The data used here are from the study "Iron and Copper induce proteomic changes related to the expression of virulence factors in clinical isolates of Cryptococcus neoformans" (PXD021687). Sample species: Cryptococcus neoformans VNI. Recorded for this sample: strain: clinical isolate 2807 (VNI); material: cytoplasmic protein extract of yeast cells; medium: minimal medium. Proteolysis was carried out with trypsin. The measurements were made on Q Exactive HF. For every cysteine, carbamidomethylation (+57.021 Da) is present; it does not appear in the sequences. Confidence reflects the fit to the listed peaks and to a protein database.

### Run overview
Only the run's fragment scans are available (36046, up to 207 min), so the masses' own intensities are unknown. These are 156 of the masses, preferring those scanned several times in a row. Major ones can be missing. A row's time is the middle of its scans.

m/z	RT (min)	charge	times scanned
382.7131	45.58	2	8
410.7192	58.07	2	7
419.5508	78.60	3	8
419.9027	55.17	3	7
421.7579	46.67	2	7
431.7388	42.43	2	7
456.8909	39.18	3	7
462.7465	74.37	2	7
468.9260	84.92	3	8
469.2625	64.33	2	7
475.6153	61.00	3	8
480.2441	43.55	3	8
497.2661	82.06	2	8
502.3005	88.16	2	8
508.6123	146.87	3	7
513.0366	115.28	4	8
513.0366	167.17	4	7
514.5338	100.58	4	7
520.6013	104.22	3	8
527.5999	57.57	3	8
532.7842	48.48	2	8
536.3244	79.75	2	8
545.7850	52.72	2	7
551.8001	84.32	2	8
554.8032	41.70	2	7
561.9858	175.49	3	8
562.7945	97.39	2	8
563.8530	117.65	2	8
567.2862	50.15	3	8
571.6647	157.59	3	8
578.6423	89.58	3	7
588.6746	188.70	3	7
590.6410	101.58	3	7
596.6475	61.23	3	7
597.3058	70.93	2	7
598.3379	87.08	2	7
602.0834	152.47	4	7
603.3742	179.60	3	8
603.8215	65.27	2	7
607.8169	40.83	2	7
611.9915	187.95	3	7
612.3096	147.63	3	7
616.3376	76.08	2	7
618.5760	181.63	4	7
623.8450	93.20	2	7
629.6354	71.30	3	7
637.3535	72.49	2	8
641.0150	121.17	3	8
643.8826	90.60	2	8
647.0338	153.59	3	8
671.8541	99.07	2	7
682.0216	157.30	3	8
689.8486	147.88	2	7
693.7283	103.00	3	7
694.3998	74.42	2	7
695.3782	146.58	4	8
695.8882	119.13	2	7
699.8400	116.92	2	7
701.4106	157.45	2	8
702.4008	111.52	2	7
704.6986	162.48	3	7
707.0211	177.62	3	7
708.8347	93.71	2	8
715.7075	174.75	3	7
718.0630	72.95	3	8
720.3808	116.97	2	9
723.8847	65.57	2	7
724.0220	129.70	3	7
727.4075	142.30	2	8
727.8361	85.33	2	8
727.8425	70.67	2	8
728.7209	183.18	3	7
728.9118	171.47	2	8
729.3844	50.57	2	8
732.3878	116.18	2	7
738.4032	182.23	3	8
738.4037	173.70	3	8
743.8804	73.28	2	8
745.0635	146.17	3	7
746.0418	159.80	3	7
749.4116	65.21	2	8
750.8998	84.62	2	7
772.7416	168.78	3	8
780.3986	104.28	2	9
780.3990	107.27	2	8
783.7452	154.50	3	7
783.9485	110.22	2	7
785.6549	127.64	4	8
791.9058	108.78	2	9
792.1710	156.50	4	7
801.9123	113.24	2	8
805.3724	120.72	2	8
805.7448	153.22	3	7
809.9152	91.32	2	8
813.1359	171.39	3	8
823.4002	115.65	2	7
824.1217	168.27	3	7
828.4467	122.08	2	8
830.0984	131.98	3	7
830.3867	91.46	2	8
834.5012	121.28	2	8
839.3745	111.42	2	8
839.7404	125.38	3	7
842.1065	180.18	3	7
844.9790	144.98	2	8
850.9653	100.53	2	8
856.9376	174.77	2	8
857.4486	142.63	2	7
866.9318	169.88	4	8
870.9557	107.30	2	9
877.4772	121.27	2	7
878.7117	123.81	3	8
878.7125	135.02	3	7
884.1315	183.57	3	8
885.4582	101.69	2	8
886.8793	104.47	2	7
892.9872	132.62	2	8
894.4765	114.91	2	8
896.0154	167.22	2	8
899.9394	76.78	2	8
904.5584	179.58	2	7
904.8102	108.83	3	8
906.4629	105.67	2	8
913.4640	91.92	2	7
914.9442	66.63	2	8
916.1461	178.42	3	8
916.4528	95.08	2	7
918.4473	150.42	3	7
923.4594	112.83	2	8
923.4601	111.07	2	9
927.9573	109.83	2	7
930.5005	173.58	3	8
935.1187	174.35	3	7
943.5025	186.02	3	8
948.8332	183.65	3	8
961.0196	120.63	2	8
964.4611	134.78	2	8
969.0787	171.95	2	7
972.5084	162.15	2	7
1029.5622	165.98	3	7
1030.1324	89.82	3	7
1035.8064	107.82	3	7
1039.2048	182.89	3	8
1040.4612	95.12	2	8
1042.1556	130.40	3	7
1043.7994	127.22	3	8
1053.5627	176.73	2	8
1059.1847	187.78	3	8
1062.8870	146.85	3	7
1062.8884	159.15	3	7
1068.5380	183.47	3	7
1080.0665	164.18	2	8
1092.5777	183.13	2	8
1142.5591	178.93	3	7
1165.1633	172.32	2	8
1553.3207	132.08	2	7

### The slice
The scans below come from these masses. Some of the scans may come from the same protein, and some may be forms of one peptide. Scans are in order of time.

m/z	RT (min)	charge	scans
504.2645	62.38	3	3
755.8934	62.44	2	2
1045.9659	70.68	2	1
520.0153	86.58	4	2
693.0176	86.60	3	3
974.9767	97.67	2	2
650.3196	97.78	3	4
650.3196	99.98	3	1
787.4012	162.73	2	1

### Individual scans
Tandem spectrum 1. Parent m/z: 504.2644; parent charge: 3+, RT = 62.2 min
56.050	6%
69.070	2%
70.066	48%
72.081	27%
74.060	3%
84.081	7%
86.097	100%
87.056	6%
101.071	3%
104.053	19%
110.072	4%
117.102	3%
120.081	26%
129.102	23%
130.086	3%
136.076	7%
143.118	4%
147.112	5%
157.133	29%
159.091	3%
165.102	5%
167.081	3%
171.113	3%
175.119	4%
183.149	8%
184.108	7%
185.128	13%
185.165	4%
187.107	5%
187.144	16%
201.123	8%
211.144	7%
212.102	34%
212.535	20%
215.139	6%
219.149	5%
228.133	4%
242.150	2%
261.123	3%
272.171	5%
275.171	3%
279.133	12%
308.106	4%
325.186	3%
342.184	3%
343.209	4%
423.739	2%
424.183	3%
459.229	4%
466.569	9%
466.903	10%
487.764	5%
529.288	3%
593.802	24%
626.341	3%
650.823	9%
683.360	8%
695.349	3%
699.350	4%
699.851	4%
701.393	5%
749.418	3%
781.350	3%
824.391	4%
Ranked matches:
1. IPNPDYKGPWAPR (99%)
Protein: Calnexin (CNE1, J9VLH0)
What each peak is:
56.050	6% ?
69.070	2% ?
70.066	48% P immonium
72.081	27% ?
74.060	3% ?
84.081	7% K-NH3 immonium
86.097	100% L/I immonium
87.056	6% N immonium
101.071	3% ?
104.053	19% ?
110.072	4% ?
117.102	3% ?
120.081	26% ?
129.102	23% ?
130.086	3% ?
136.076	7% Y immonium
143.118	4% ?
147.112	5% ?
157.133	29% ?
159.091	3% W immonium
165.102	5% ?
167.081	3% ?
171.113	3% ?
175.119	4% y1
183.149	8% a2
184.108	7% ?
185.128	13% ?
185.165	4% ?
187.107	5% ?
187.144	16% ?
201.123	8% ?
211.144	7% b2
212.102	34% ?
212.535	20% ?
215.139	6% ?
219.149	5% ?
228.133	4% ?
242.150	2% ?
261.123	3% ?
272.171	5% y2
275.171	3% ?
279.133	12% ?
308.106	4% ?
325.186	3% b3
342.184	3% y6++
343.209	4% y3
423.739	2% ?
424.183	3% PNPD internal
459.229	4% ?
466.569	9% y12+++
466.903	10% y12+++ isotope
487.764	5% y8++
529.288	3% y4
593.802	24% y10++
626.341	3% y5
650.823	9% y11++
683.360	8% y6
695.349	3% ?
699.350	4% y12++
699.851	4% y12++ isotope
701.393	5% ?
749.418	3% ?
781.350	3% ?
824.391	4% ?

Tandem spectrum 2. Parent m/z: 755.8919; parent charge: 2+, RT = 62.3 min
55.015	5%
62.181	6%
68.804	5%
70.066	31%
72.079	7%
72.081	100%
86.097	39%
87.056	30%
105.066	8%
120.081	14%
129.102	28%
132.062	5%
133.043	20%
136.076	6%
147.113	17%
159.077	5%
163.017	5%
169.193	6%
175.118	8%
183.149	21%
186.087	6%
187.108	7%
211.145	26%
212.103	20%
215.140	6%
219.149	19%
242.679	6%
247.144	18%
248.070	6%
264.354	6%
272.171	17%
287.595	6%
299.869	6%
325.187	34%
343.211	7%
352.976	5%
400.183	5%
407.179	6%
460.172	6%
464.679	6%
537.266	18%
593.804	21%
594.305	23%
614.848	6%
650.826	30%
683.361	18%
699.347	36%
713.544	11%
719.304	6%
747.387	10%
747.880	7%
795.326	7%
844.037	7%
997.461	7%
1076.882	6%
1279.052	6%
The same neutral mass as scan 1, at another charge and at about the same time. Recurring here: scan 1's b3, y1, y2, y3, y6, y10++, y11++ and y12++.
Ranked matches:
1. IPNPDYKGPWAPR (99%)
Protein: Calnexin (CNE1, J9VLH0)
What each peak is:
55.015	5% ?
62.181	6% ?
68.804	5% ?
70.066	31% P immonium
72.079	7% ?
72.081	100% ?
86.097	39% L/I immonium
87.056	30% N immonium
105.066	8% ?
120.081	14% ?
129.102	28% ?
132.062	5% ?
133.043	20% ?
136.076	6% Y immonium
147.113	17% ?
159.077	5% ?
163.017	5% ?
169.193	6% ?
175.118	8% y1
183.149	21% a2
186.087	6% ?
187.108	7% ?
211.145	26% b2
212.103	20% PN internal
215.140	6% ?
219.149	19% ?
242.679	6% ?
247.144	18% ?
248.070	6% ?
264.354	6% ?
272.171	17% y2
287.595	6% ?
299.869	6% ?
325.187	34% b3
343.211	7% y3
352.976	5% ?
400.183	5% ?
407.179	6% ?
460.172	6% ?
464.679	6% ?
537.266	18% b5
593.804	21% y10++
594.305	23% y10++ isotope
614.848	6% ?
650.826	30% y11++
683.361	18% y6
699.347	36% y12++
713.544	11% ?
719.304	6% ?
747.387	10% prec-NH3++
747.880	7% ?
795.326	7% ?
844.037	7% ?
997.461	7% ?
1076.882	6% ?
1279.052	6% ?

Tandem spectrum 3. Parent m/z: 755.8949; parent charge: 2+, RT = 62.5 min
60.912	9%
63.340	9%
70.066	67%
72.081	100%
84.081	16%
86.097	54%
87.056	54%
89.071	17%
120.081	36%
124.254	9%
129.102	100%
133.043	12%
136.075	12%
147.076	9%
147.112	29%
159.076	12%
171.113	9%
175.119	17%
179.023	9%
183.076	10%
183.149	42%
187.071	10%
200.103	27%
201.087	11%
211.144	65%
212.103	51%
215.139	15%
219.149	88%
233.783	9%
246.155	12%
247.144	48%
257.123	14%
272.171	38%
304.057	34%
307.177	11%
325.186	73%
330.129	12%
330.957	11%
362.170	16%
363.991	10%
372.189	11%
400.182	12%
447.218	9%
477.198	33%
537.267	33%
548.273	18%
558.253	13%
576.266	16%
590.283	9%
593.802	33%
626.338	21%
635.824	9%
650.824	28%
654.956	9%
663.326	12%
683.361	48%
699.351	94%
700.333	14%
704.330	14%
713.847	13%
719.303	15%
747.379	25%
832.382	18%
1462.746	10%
The same neutral mass as scan 1, at another charge and at about the same time. Shared peaks include scan 1's b3, y1, y2, y5, y6, y10++, y11++ and y12++.
Ranked matches:
1. IPNPDYKGPWAPR (99%)
Protein: Calnexin (CNE1, J9VLH0)
What each peak is:
60.912	9% ?
63.340	9% ?
70.066	67% P immonium
72.081	100% ?
84.081	16% K-NH3 immonium
86.097	54% L/I immonium
87.056	54% N immonium
89.071	17% ?
120.081	36% ?
124.254	9% ?
129.102	100% ?
133.043	12% ?
136.075	12% Y immonium
147.076	9% ?
147.112	29% ?
159.076	12% ?
171.113	9% ?
175.119	17% y1
179.023	9% ?
183.076	10% ?
183.149	42% a2
187.071	10% ?
200.103	27% ?
201.087	11% ?
211.144	65% b2
212.103	51% ?
215.139	15% ?
219.149	88% ?
233.783	9% ?
246.155	12% ?
247.144	48% ?
257.123	14% ?
272.171	38% y2
304.057	34% ?
307.177	11% b3-H2O
325.186	73% b3
330.129	12% ?
330.957	11% ?
362.170	16% ?
363.991	10% ?
372.189	11% ?
400.182	12% ?
447.218	9% ?
477.198	33% ?
537.267	33% b5
548.273	18% ?
558.253	13% ?
576.266	16% ?
590.283	9% ?
593.802	33% y10++
626.338	21% y5
635.824	9% ?
650.824	28% y11++
654.956	9% ?
663.326	12% ?
683.361	48% y6
699.351	94% y12++
700.333	14% b6
704.330	14% ?
713.847	13% ?
719.303	15% ?
747.379	25% prec-NH3++
832.382	18% ?
1462.746	10% ?

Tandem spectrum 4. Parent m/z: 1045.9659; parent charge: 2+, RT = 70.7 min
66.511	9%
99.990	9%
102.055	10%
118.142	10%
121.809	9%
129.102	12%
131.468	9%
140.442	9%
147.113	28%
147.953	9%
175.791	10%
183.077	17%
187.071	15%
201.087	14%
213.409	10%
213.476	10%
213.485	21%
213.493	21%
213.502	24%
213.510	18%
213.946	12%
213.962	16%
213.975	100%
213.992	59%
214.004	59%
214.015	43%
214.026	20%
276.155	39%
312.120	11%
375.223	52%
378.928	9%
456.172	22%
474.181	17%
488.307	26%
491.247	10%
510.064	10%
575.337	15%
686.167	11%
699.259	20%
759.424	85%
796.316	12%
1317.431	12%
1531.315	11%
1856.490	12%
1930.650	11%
Ranked matches:
1. EAEGSNEDELEEPSSLVEK (90%)
Protein: Calnexin (CNE1, J9VLH0)
What each peak is:
66.511	9% ?
99.990	9% ?
102.055	10% a1
118.142	10% ?
121.809	9% ?
129.102	12% y1-H2O
131.468	9% ?
140.442	9% ?
147.113	28% y1
147.953	9% ?
175.791	10% ?
183.077	17% b2-H2O
187.071	15% ?
201.087	14% b2
213.409	10% ?
213.476	10% ?
213.485	21% ?
213.493	21% ?
213.502	24% ?
213.510	18% ?
213.946	12% ?
213.962	16% ?
213.975	100% ?
213.992	59% ?
214.004	59% ?
214.015	43% ?
214.026	20% ?
276.155	39% y2
312.120	11% b3-H2O
375.223	52% y3
378.928	9% ?
456.172	22% b5-H2O
474.181	17% b5
488.307	26% y4
491.247	10% ?
510.064	10% ?
575.337	15% y5
686.167	11% ?
699.259	20% b7-H2O
759.424	85% y7
796.316	12% ?
1317.431	12% ?
1531.315	11% ?
1856.490	12% ?
1930.650	11% ?

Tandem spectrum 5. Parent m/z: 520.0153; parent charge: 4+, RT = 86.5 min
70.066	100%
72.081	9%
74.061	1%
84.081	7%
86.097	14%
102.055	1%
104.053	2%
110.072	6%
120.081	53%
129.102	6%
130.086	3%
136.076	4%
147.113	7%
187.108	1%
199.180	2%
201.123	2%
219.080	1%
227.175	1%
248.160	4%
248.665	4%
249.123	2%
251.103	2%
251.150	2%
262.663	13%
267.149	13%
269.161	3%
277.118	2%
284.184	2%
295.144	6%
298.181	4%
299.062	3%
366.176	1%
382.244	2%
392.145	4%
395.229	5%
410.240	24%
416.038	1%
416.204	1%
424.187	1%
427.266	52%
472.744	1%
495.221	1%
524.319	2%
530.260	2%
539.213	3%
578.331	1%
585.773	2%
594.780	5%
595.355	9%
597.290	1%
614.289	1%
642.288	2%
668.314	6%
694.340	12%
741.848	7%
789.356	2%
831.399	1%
Ranked matches:
1. KIANPAFFEDLHPSDFTK (99%)
Protein: Calnexin (CNE1, J9VLH0)
What each peak is:
70.066	100% P immonium
72.081	9% ?
74.061	1% y1++
84.081	7% K-NH3 immonium
86.097	14% L/I immonium
102.055	1% E immonium
104.053	2% ?
110.072	6% H immonium
120.081	53% F immonium
129.102	6% y1-H2O
130.086	3% y1-NH3
136.076	4% ?
147.113	7% y1
187.108	1% ?
199.180	2% ?
201.123	2% ?
219.080	1% ?
227.175	1% ?
248.160	4% y2
248.665	4% ?
249.123	2% FT internal
251.103	2% ?
251.150	2% LH internal
262.663	13% b5++
267.149	13% FF-CO internal
269.161	3% ?
277.118	2% FE internal
284.184	2% ?
295.144	6% FF internal
298.181	4% b6++
299.062	3% ?
366.176	1% DLH internal
382.244	2% ?
392.145	4% FED internal
395.229	5% y3
410.240	24% b4-NH3
416.038	1% ?
416.204	1% y7++
424.187	1% FFE internal
427.266	52% b4
472.744	1% y8++
495.221	1% AFFE internal
524.319	2% b5
530.260	2% y9++
539.213	3% FFED internal
578.331	1% b6-NH3
585.773	2% y10-H2O++
594.780	5% y10++
595.355	9% b6
597.290	1% y5
614.289	1% ?
642.288	2% ?
668.314	6% y11++
694.340	12% y6
741.848	7% y12++
789.356	2% ?
831.399	1% y7

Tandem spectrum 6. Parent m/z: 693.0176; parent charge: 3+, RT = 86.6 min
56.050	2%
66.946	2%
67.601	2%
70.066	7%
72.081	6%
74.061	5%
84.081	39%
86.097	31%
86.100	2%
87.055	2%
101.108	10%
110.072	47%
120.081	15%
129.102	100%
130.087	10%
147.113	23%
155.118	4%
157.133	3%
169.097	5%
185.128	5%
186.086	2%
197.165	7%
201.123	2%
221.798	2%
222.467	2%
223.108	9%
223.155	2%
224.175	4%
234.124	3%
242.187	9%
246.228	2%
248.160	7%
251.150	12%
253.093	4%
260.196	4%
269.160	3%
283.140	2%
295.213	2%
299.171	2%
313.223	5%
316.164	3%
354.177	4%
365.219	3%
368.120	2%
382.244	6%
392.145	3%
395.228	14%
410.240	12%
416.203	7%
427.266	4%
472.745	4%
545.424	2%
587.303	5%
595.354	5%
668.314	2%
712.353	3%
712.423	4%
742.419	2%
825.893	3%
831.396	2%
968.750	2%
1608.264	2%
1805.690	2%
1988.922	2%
Same neutral mass as scan 5, at another charge and at about the same time. The peaks in common include scan 5's y1, y1++, y2, y3, y7, y7++, y8++ and y11++.
Ranked matches:
1. KIANPAFFEDLHPSDFTK (99%)
Protein: Calnexin (CNE1, J9VLH0)
What each peak is:
56.050	2% ?
66.946	2% ?
67.601	2% ?
70.066	7% P immonium
72.081	6% ?
74.061	5% y1++
84.081	39% K-NH3 immonium
86.097	31% L/I immonium
86.100	2% ?
87.055	2% N immonium
101.108	10% a1
110.072	47% H immonium
120.081	15% F immonium
129.102	100% y1-H2O
130.087	10% y1-NH3
147.113	23% y1
155.118	4% ?
157.133	3% IA-CO internal
169.097	5% PA internal
185.128	5% IA internal
186.086	2% AN internal
197.165	7% ?
201.123	2% ?
221.798	2% ?
222.467	2% ?
223.108	9% ?
223.155	2% LH-CO internal
224.175	4% b2-H2O
234.124	3% ?
242.187	9% b2
246.228	2% ?
248.160	7% y2
251.150	12% LH internal
253.093	4% ?
260.196	4% ?
269.160	3% ?
283.140	2% ANP internal
295.213	2% b3-H2O
299.171	2% IAN internal
313.223	5% b3
316.164	3% PAF internal
354.177	4% ANPA internal
365.219	3% ?
368.120	2% ?
382.244	6% ?
392.145	3% FED internal
395.228	14% y3
410.240	12% b4-NH3
416.203	7% y7++
427.266	4% b4
472.745	4% y8++
545.424	2% ?
587.303	5% ?
595.354	5% b6
668.314	2% y11++
712.353	3% ?
712.423	4% ?
742.419	2% b7
825.893	3% y14++
831.396	2% y7
968.750	2% ?
1608.264	2% ?
1805.690	2% ?
1988.922	2% ?

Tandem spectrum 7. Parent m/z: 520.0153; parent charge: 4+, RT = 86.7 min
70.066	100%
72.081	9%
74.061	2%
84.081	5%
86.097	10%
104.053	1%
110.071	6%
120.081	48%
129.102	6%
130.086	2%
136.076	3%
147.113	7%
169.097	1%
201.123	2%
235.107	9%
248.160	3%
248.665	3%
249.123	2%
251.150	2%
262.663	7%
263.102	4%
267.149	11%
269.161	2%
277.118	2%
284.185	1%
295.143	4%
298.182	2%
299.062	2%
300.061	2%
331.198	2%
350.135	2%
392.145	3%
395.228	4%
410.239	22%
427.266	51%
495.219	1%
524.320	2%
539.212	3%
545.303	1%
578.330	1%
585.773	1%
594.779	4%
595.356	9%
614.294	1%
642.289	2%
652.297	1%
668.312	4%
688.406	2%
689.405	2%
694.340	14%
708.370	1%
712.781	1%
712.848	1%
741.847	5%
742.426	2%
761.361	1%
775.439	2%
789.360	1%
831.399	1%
Same precursor as scan 5 and at about the same time. The peaks in common include that scan's y1++, y2, y3, y6, y7, y10++, y11++ and y12++.
Ranked matches:
1. KIANPAFFEDLHPSDFTK (99%)
Protein: Calnexin (CNE1, J9VLH0)
What each peak is:
70.066	100% P immonium
72.081	9% ?
74.061	2% y1++
84.081	5% K-NH3 immonium
86.097	10% L/I immonium
104.053	1% ?
110.071	6% H immonium
120.081	48% F immonium
129.102	6% y1-H2O
130.086	2% y1-NH3
136.076	3% ?
147.113	7% y1
169.097	1% PA internal
201.123	2% ?
235.107	9% DF-CO internal
248.160	3% y2
248.665	3% ?
249.123	2% FT internal
251.150	2% LH internal
262.663	7% b5++
263.102	4% DF internal
267.149	11% FF-CO internal
269.161	2% ?
277.118	2% FE internal
284.185	1% ?
295.143	4% FF internal
298.182	2% b6++
299.062	2% ?
300.061	2% ?
331.198	2% ?
350.135	2% SDF internal
392.145	3% FED internal
395.228	4% y3
410.239	22% b4-NH3
427.266	51% b4
495.219	1% AFFE internal
524.320	2% b5
539.212	3% FFED internal
545.303	1% ?
578.330	1% b6-NH3
585.773	1% y10-H2O++
594.779	4% y10++
595.356	9% b6
614.294	1% ?
642.289	2% ?
652.297	1% ?
668.312	4% y11++
688.406	2% ?
689.405	2% ?
694.340	14% y6
708.370	1% ?
712.781	1% ?
712.848	1% ?
741.847	5% y12++
742.426	2% b7
761.361	1% ?
775.439	2% ?
789.360	1% ?
831.399	1% y7

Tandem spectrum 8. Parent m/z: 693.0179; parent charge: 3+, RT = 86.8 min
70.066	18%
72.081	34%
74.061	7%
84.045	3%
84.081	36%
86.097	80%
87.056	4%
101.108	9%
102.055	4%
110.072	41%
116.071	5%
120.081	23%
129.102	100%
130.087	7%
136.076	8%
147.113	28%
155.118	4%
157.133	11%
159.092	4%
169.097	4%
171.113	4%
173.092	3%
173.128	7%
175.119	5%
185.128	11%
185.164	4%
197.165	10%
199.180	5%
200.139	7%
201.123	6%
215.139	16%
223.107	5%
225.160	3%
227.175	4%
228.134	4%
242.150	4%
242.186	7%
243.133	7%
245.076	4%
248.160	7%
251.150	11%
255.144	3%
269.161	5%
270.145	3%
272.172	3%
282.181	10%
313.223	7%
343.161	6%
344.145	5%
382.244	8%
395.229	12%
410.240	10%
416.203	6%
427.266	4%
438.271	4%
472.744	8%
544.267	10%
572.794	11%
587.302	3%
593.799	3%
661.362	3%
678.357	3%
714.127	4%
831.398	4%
Same neutral mass as scan 5, at another charge and at about the same time. Recurring here: scan 5's b4, y1, y1++, y2, y3, y7, y7++ and y8++.
Ranked matches:
1. KIANPAFFEDLHPSDFTK (90%)
Protein: Calnexin (CNE1, J9VLH0)
What each peak is:
70.066	18% P immonium
72.081	34% ?
74.061	7% y1++
84.045	3% E-H2O immonium
84.081	36% K-NH3 immonium
86.097	80% L/I immonium
87.056	4% N immonium
101.108	9% a1
102.055	4% E immonium
110.072	41% H immonium
116.071	5% y2-NH3++
120.081	23% F immonium
129.102	100% y1-H2O
130.087	7% y1-NH3
136.076	8% ?
147.113	28% y1
155.118	4% ?
157.133	11% IA-CO internal
159.092	4% ?
169.097	4% PA internal
171.113	4% ?
173.092	3% ?
173.128	7% ?
175.119	5% ?
185.128	11% IA internal
185.164	4% ?
197.165	10% ?
199.180	5% ?
200.139	7% ?
201.123	6% ?
215.139	16% ?
223.107	5% ?
225.160	3% b2-NH3
227.175	4% ?
228.134	4% ?
242.150	4% ?
242.186	7% b2
243.133	7% ?
245.076	4% ED internal
248.160	7% y2
251.150	11% LH internal
255.144	3% ?
269.161	5% ?
270.145	3% ?
272.172	3% ?
282.181	10% ?
313.223	7% b3
343.161	6% ?
344.145	5% ?
382.244	8% ?
395.229	12% y3
410.240	10% b4-NH3
416.203	6% y7++
427.266	4% b4
438.271	4% ?
472.744	8% y8++
544.267	10% ?
572.794	11% ?
587.302	3% ?
593.799	3% ?
661.362	3% ?
678.357	3% ?
714.127	4% ?
831.398	4% y7

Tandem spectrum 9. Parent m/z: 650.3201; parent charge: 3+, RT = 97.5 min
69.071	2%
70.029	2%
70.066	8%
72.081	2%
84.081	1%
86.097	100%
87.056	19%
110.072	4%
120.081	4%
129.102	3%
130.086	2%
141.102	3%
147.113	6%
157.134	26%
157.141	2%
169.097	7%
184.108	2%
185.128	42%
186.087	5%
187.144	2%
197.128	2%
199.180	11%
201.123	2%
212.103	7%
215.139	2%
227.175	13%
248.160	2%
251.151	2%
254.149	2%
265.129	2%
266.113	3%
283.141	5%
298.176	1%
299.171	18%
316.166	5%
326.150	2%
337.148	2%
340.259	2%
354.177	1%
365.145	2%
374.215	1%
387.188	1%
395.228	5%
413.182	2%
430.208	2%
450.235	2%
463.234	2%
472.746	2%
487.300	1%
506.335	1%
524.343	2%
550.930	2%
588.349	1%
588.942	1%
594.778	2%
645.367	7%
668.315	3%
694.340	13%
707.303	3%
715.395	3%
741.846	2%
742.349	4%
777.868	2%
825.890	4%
Relative to scan 6, the neutral mass is about 128.09 Da lighter. Shared peaks include that scan's y1, y2, y3, y8++, y11++ and y14++. Shifted by that mass: scan 6's b3 to 185.128 (b2 here), b4 to 299.171 (b3 here).
Ranked matches:
1. IANPAFFEDLHPSDFTK (99%)
Protein: Calnexin (CNE1, J9VLH0)
What each peak is:
69.071	2% ?
70.029	2% ?
70.066	8% P immonium
72.081	2% ?
84.081	1% K-NH3 immonium
86.097	100% L/I immonium
87.056	19% N immonium
110.072	4% H immonium
120.081	4% F immonium
129.102	3% y1-H2O
130.086	2% y1-NH3
141.102	3% PA-CO internal
147.113	6% y1
157.134	26% a2
157.141	2% ?
169.097	7% PA internal
184.108	2% NP-CO internal
185.128	42% b2
186.087	5% AN internal
187.144	2% ?
197.128	2% ?
199.180	11% ?
201.123	2% ?
212.103	7% NP internal
215.139	2% ?
227.175	13% ?
248.160	2% y2
251.151	2% LH internal
254.149	2% ?
265.129	2% ?
266.113	3% ?
283.141	5% ANP internal
298.176	1% ?
299.171	18% b3
316.166	5% PAF internal
326.150	2% ?
337.148	2% ?
340.259	2% ?
354.177	1% ANPA internal
365.145	2% ?
374.215	1% ?
387.188	1% ?
395.228	5% y3
413.182	2% ?
430.208	2% NPAF internal
450.235	2% b5-NH3
463.234	2% PAFF internal
472.746	2% y8++
487.300	1% ?
506.335	1% ?
524.343	2% ?
550.930	2% y14+++
588.349	1% ?
588.942	1% y15+++
594.778	2% y10++
645.367	7% ?
668.315	3% y11++
694.340	13% y6
707.303	3% PAFFED internal
715.395	3% ?
741.846	2% y12++
742.349	4% y12++ isotope
777.868	2% b14++
825.890	4% y14++
Probably mixed in: LILTTLGTLAQR (2+), giving b2 227.175, b3 340.259, y3 374.215, y4 487.300, y5 588.349, y6 645.367

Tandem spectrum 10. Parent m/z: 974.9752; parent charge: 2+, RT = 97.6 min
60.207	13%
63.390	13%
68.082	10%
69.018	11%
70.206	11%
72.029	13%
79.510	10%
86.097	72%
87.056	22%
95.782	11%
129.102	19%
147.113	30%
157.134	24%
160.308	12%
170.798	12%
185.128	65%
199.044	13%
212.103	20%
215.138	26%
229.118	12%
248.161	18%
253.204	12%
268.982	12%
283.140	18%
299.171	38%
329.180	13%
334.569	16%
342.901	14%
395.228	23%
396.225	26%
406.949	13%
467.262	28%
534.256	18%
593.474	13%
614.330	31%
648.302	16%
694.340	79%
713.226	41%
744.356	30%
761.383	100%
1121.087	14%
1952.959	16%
The same neutral mass as scan 9, in a different charge state and at about the same time. Recurring here: that scan's b2, b3, y1, y2, y3 and y6.
Ranked matches:
1. IANPAFFEDLHPSDFTK (99%)
Protein: Calnexin (CNE1, J9VLH0)
What each peak is:
60.207	13% ?
63.390	13% ?
68.082	10% ?
69.018	11% ?
70.206	11% ?
72.029	13% ?
79.510	10% ?
86.097	72% L/I immonium
87.056	22% N immonium
95.782	11% ?
129.102	19% y1-H2O
147.113	30% y1
157.134	24% a2
160.308	12% ?
170.798	12% ?
185.128	65% b2
199.044	13% ?
212.103	20% NP internal
215.138	26% ?
229.118	12% DL internal
248.161	18% y2
253.204	12% ?
268.982	12% ?
283.140	18% ANP internal
299.171	38% b3
329.180	13% ?
334.569	16% ?
342.901	14% ?
395.228	23% y3
396.225	26% b4
406.949	13% ?
467.262	28% b5
534.256	18% ?
593.474	13% ?
614.330	31% b6
648.302	16% ?
694.340	79% y6
713.226	41% ?
744.356	30% ?
761.383	100% ?
1121.087	14% ?
1952.959	16% ?

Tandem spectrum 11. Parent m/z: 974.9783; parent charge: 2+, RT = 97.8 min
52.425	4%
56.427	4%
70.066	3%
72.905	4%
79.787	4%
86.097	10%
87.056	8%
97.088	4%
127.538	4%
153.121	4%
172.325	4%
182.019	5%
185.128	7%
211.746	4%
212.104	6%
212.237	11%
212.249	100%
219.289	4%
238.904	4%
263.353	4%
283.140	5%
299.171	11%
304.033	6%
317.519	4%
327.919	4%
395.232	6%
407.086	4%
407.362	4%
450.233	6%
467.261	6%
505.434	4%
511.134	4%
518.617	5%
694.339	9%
The same neutral mass as scan 9, at another charge and at about the same time. Shared peaks include scan 9's b2, b3, y3 and y6.
Ranked matches:
1. IANPAFFEDLHPSDFTK (90%)
Protein: Calnexin (CNE1, J9VLH0)
What each peak is:
52.425	4% ?
56.427	4% ?
70.066	3% P immonium
72.905	4% ?
79.787	4% ?
86.097	10% L/I immonium
87.056	8% N immonium
97.088	4% ?
127.538	4% ?
153.121	4% ?
172.325	4% ?
182.019	5% ?
185.128	7% b2
211.746	4% ?
212.104	6% ?
212.237	11% ?
212.249	100% ?
219.289	4% ?
238.904	4% ?
263.353	4% ?
283.140	5% ANP internal
299.171	11% b3
304.033	6% ?
317.519	4% ?
327.919	4% ?
395.232	6% y3
407.086	4% ?
407.362	4% ?
450.233	6% b5-NH3
467.261	6% b5
505.434	4% ?
511.134	4% ?
518.617	5% ?
694.339	9% y6

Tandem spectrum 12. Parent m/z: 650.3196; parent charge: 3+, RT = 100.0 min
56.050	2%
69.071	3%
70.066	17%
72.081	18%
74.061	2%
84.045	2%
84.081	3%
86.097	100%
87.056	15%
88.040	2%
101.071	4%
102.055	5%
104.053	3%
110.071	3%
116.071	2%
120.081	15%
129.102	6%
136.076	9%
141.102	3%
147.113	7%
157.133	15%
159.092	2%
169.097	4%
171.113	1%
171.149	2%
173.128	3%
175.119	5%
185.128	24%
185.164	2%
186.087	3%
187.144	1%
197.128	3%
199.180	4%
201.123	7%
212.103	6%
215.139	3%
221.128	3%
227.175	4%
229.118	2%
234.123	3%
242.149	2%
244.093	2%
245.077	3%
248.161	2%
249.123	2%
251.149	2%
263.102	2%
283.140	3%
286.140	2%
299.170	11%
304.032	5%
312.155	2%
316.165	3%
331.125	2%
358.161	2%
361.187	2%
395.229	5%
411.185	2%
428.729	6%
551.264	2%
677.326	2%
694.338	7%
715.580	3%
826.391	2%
The same neutral mass as scan 10, at another charge, but 2 min later. The peaks in common include scan 10's b2, b3, y1, y2, y3 and y6.
Ranked matches:
1. IANPAFFEDLHPSDFTK (90%)
Protein: Calnexin (CNE1, J9VLH0)
What each peak is:
56.050	2% ?
69.071	3% ?
70.066	17% P immonium
72.081	18% ?
74.061	2% y1++
84.045	2% E-H2O immonium
84.081	3% K-NH3 immonium
86.097	100% L/I immonium
87.056	15% N immonium
88.040	2% D immonium
101.071	4% ?
102.055	5% E immonium
104.053	3% ?
110.071	3% H immonium
116.071	2% y2-NH3++
120.081	15% F immonium
129.102	6% y1-H2O
136.076	9% ?
141.102	3% PA-CO internal
147.113	7% y1
157.133	15% a2
159.092	2% ?
169.097	4% PA internal
171.113	1% ?
171.149	2% ?
173.128	3% ?
175.119	5% ?
185.128	24% b2
185.164	2% ?
186.087	3% AN internal
187.144	1% ?
197.128	3% ?
199.180	4% ?
201.123	7% DL-CO internal
212.103	6% NP internal
215.139	3% ?
221.128	3% FT-CO internal
227.175	4% ?
229.118	2% DL internal
234.123	3% ?
242.149	2% ?
244.093	2% ?
245.077	3% ED internal
248.161	2% y2
249.123	2% FT internal
251.149	2% LH internal
263.102	2% DF internal
283.140	3% ANP internal
286.140	2% ?
299.170	11% b3
304.032	5% ?
312.155	2% ?
316.165	3% PAF internal
331.125	2% ?
358.161	2% EDL internal
361.187	2% ?
395.229	5% y3
411.185	2% ?
428.729	6% ?
551.264	2% ?
677.326	2% ?
694.338	7% y6
715.580	3% ?
826.391	2% ?

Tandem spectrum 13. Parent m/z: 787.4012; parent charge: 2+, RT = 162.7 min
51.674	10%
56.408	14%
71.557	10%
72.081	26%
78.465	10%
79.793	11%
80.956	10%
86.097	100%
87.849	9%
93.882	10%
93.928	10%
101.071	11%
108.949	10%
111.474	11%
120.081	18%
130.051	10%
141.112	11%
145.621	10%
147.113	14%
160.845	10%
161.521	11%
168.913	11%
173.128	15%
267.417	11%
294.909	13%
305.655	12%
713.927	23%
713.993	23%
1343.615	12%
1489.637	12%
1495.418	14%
Ranked matches: unidentified

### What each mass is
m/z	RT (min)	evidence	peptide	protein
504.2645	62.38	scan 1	IPNPDYKGPWAPR	CNE1
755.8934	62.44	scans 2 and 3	IPNPDYKGPWAPR	CNE1
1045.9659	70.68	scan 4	EAEGSNEDELEEPSSLVEK	CNE1
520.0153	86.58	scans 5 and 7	KIANPAFFEDLHPSDFTK	CNE1
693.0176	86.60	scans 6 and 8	KIANPAFFEDLHPSDFTK	CNE1
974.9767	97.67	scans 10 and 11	IANPAFFEDLHPSDFTK	CNE1
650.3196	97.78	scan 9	IANPAFFEDLHPSDFTK	CNE1
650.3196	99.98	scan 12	IANPAFFEDLHPSDFTK	CNE1
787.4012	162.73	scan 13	unknown	-

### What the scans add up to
- Scans 1, 2, 3, 4, 5, 6, 7, 8, 9, 10, 11 and 12: 4 peptides of Calnexin (CNE1, J9VLH0). These scans cover residues 356-386 and 432-450 of its 551 residues.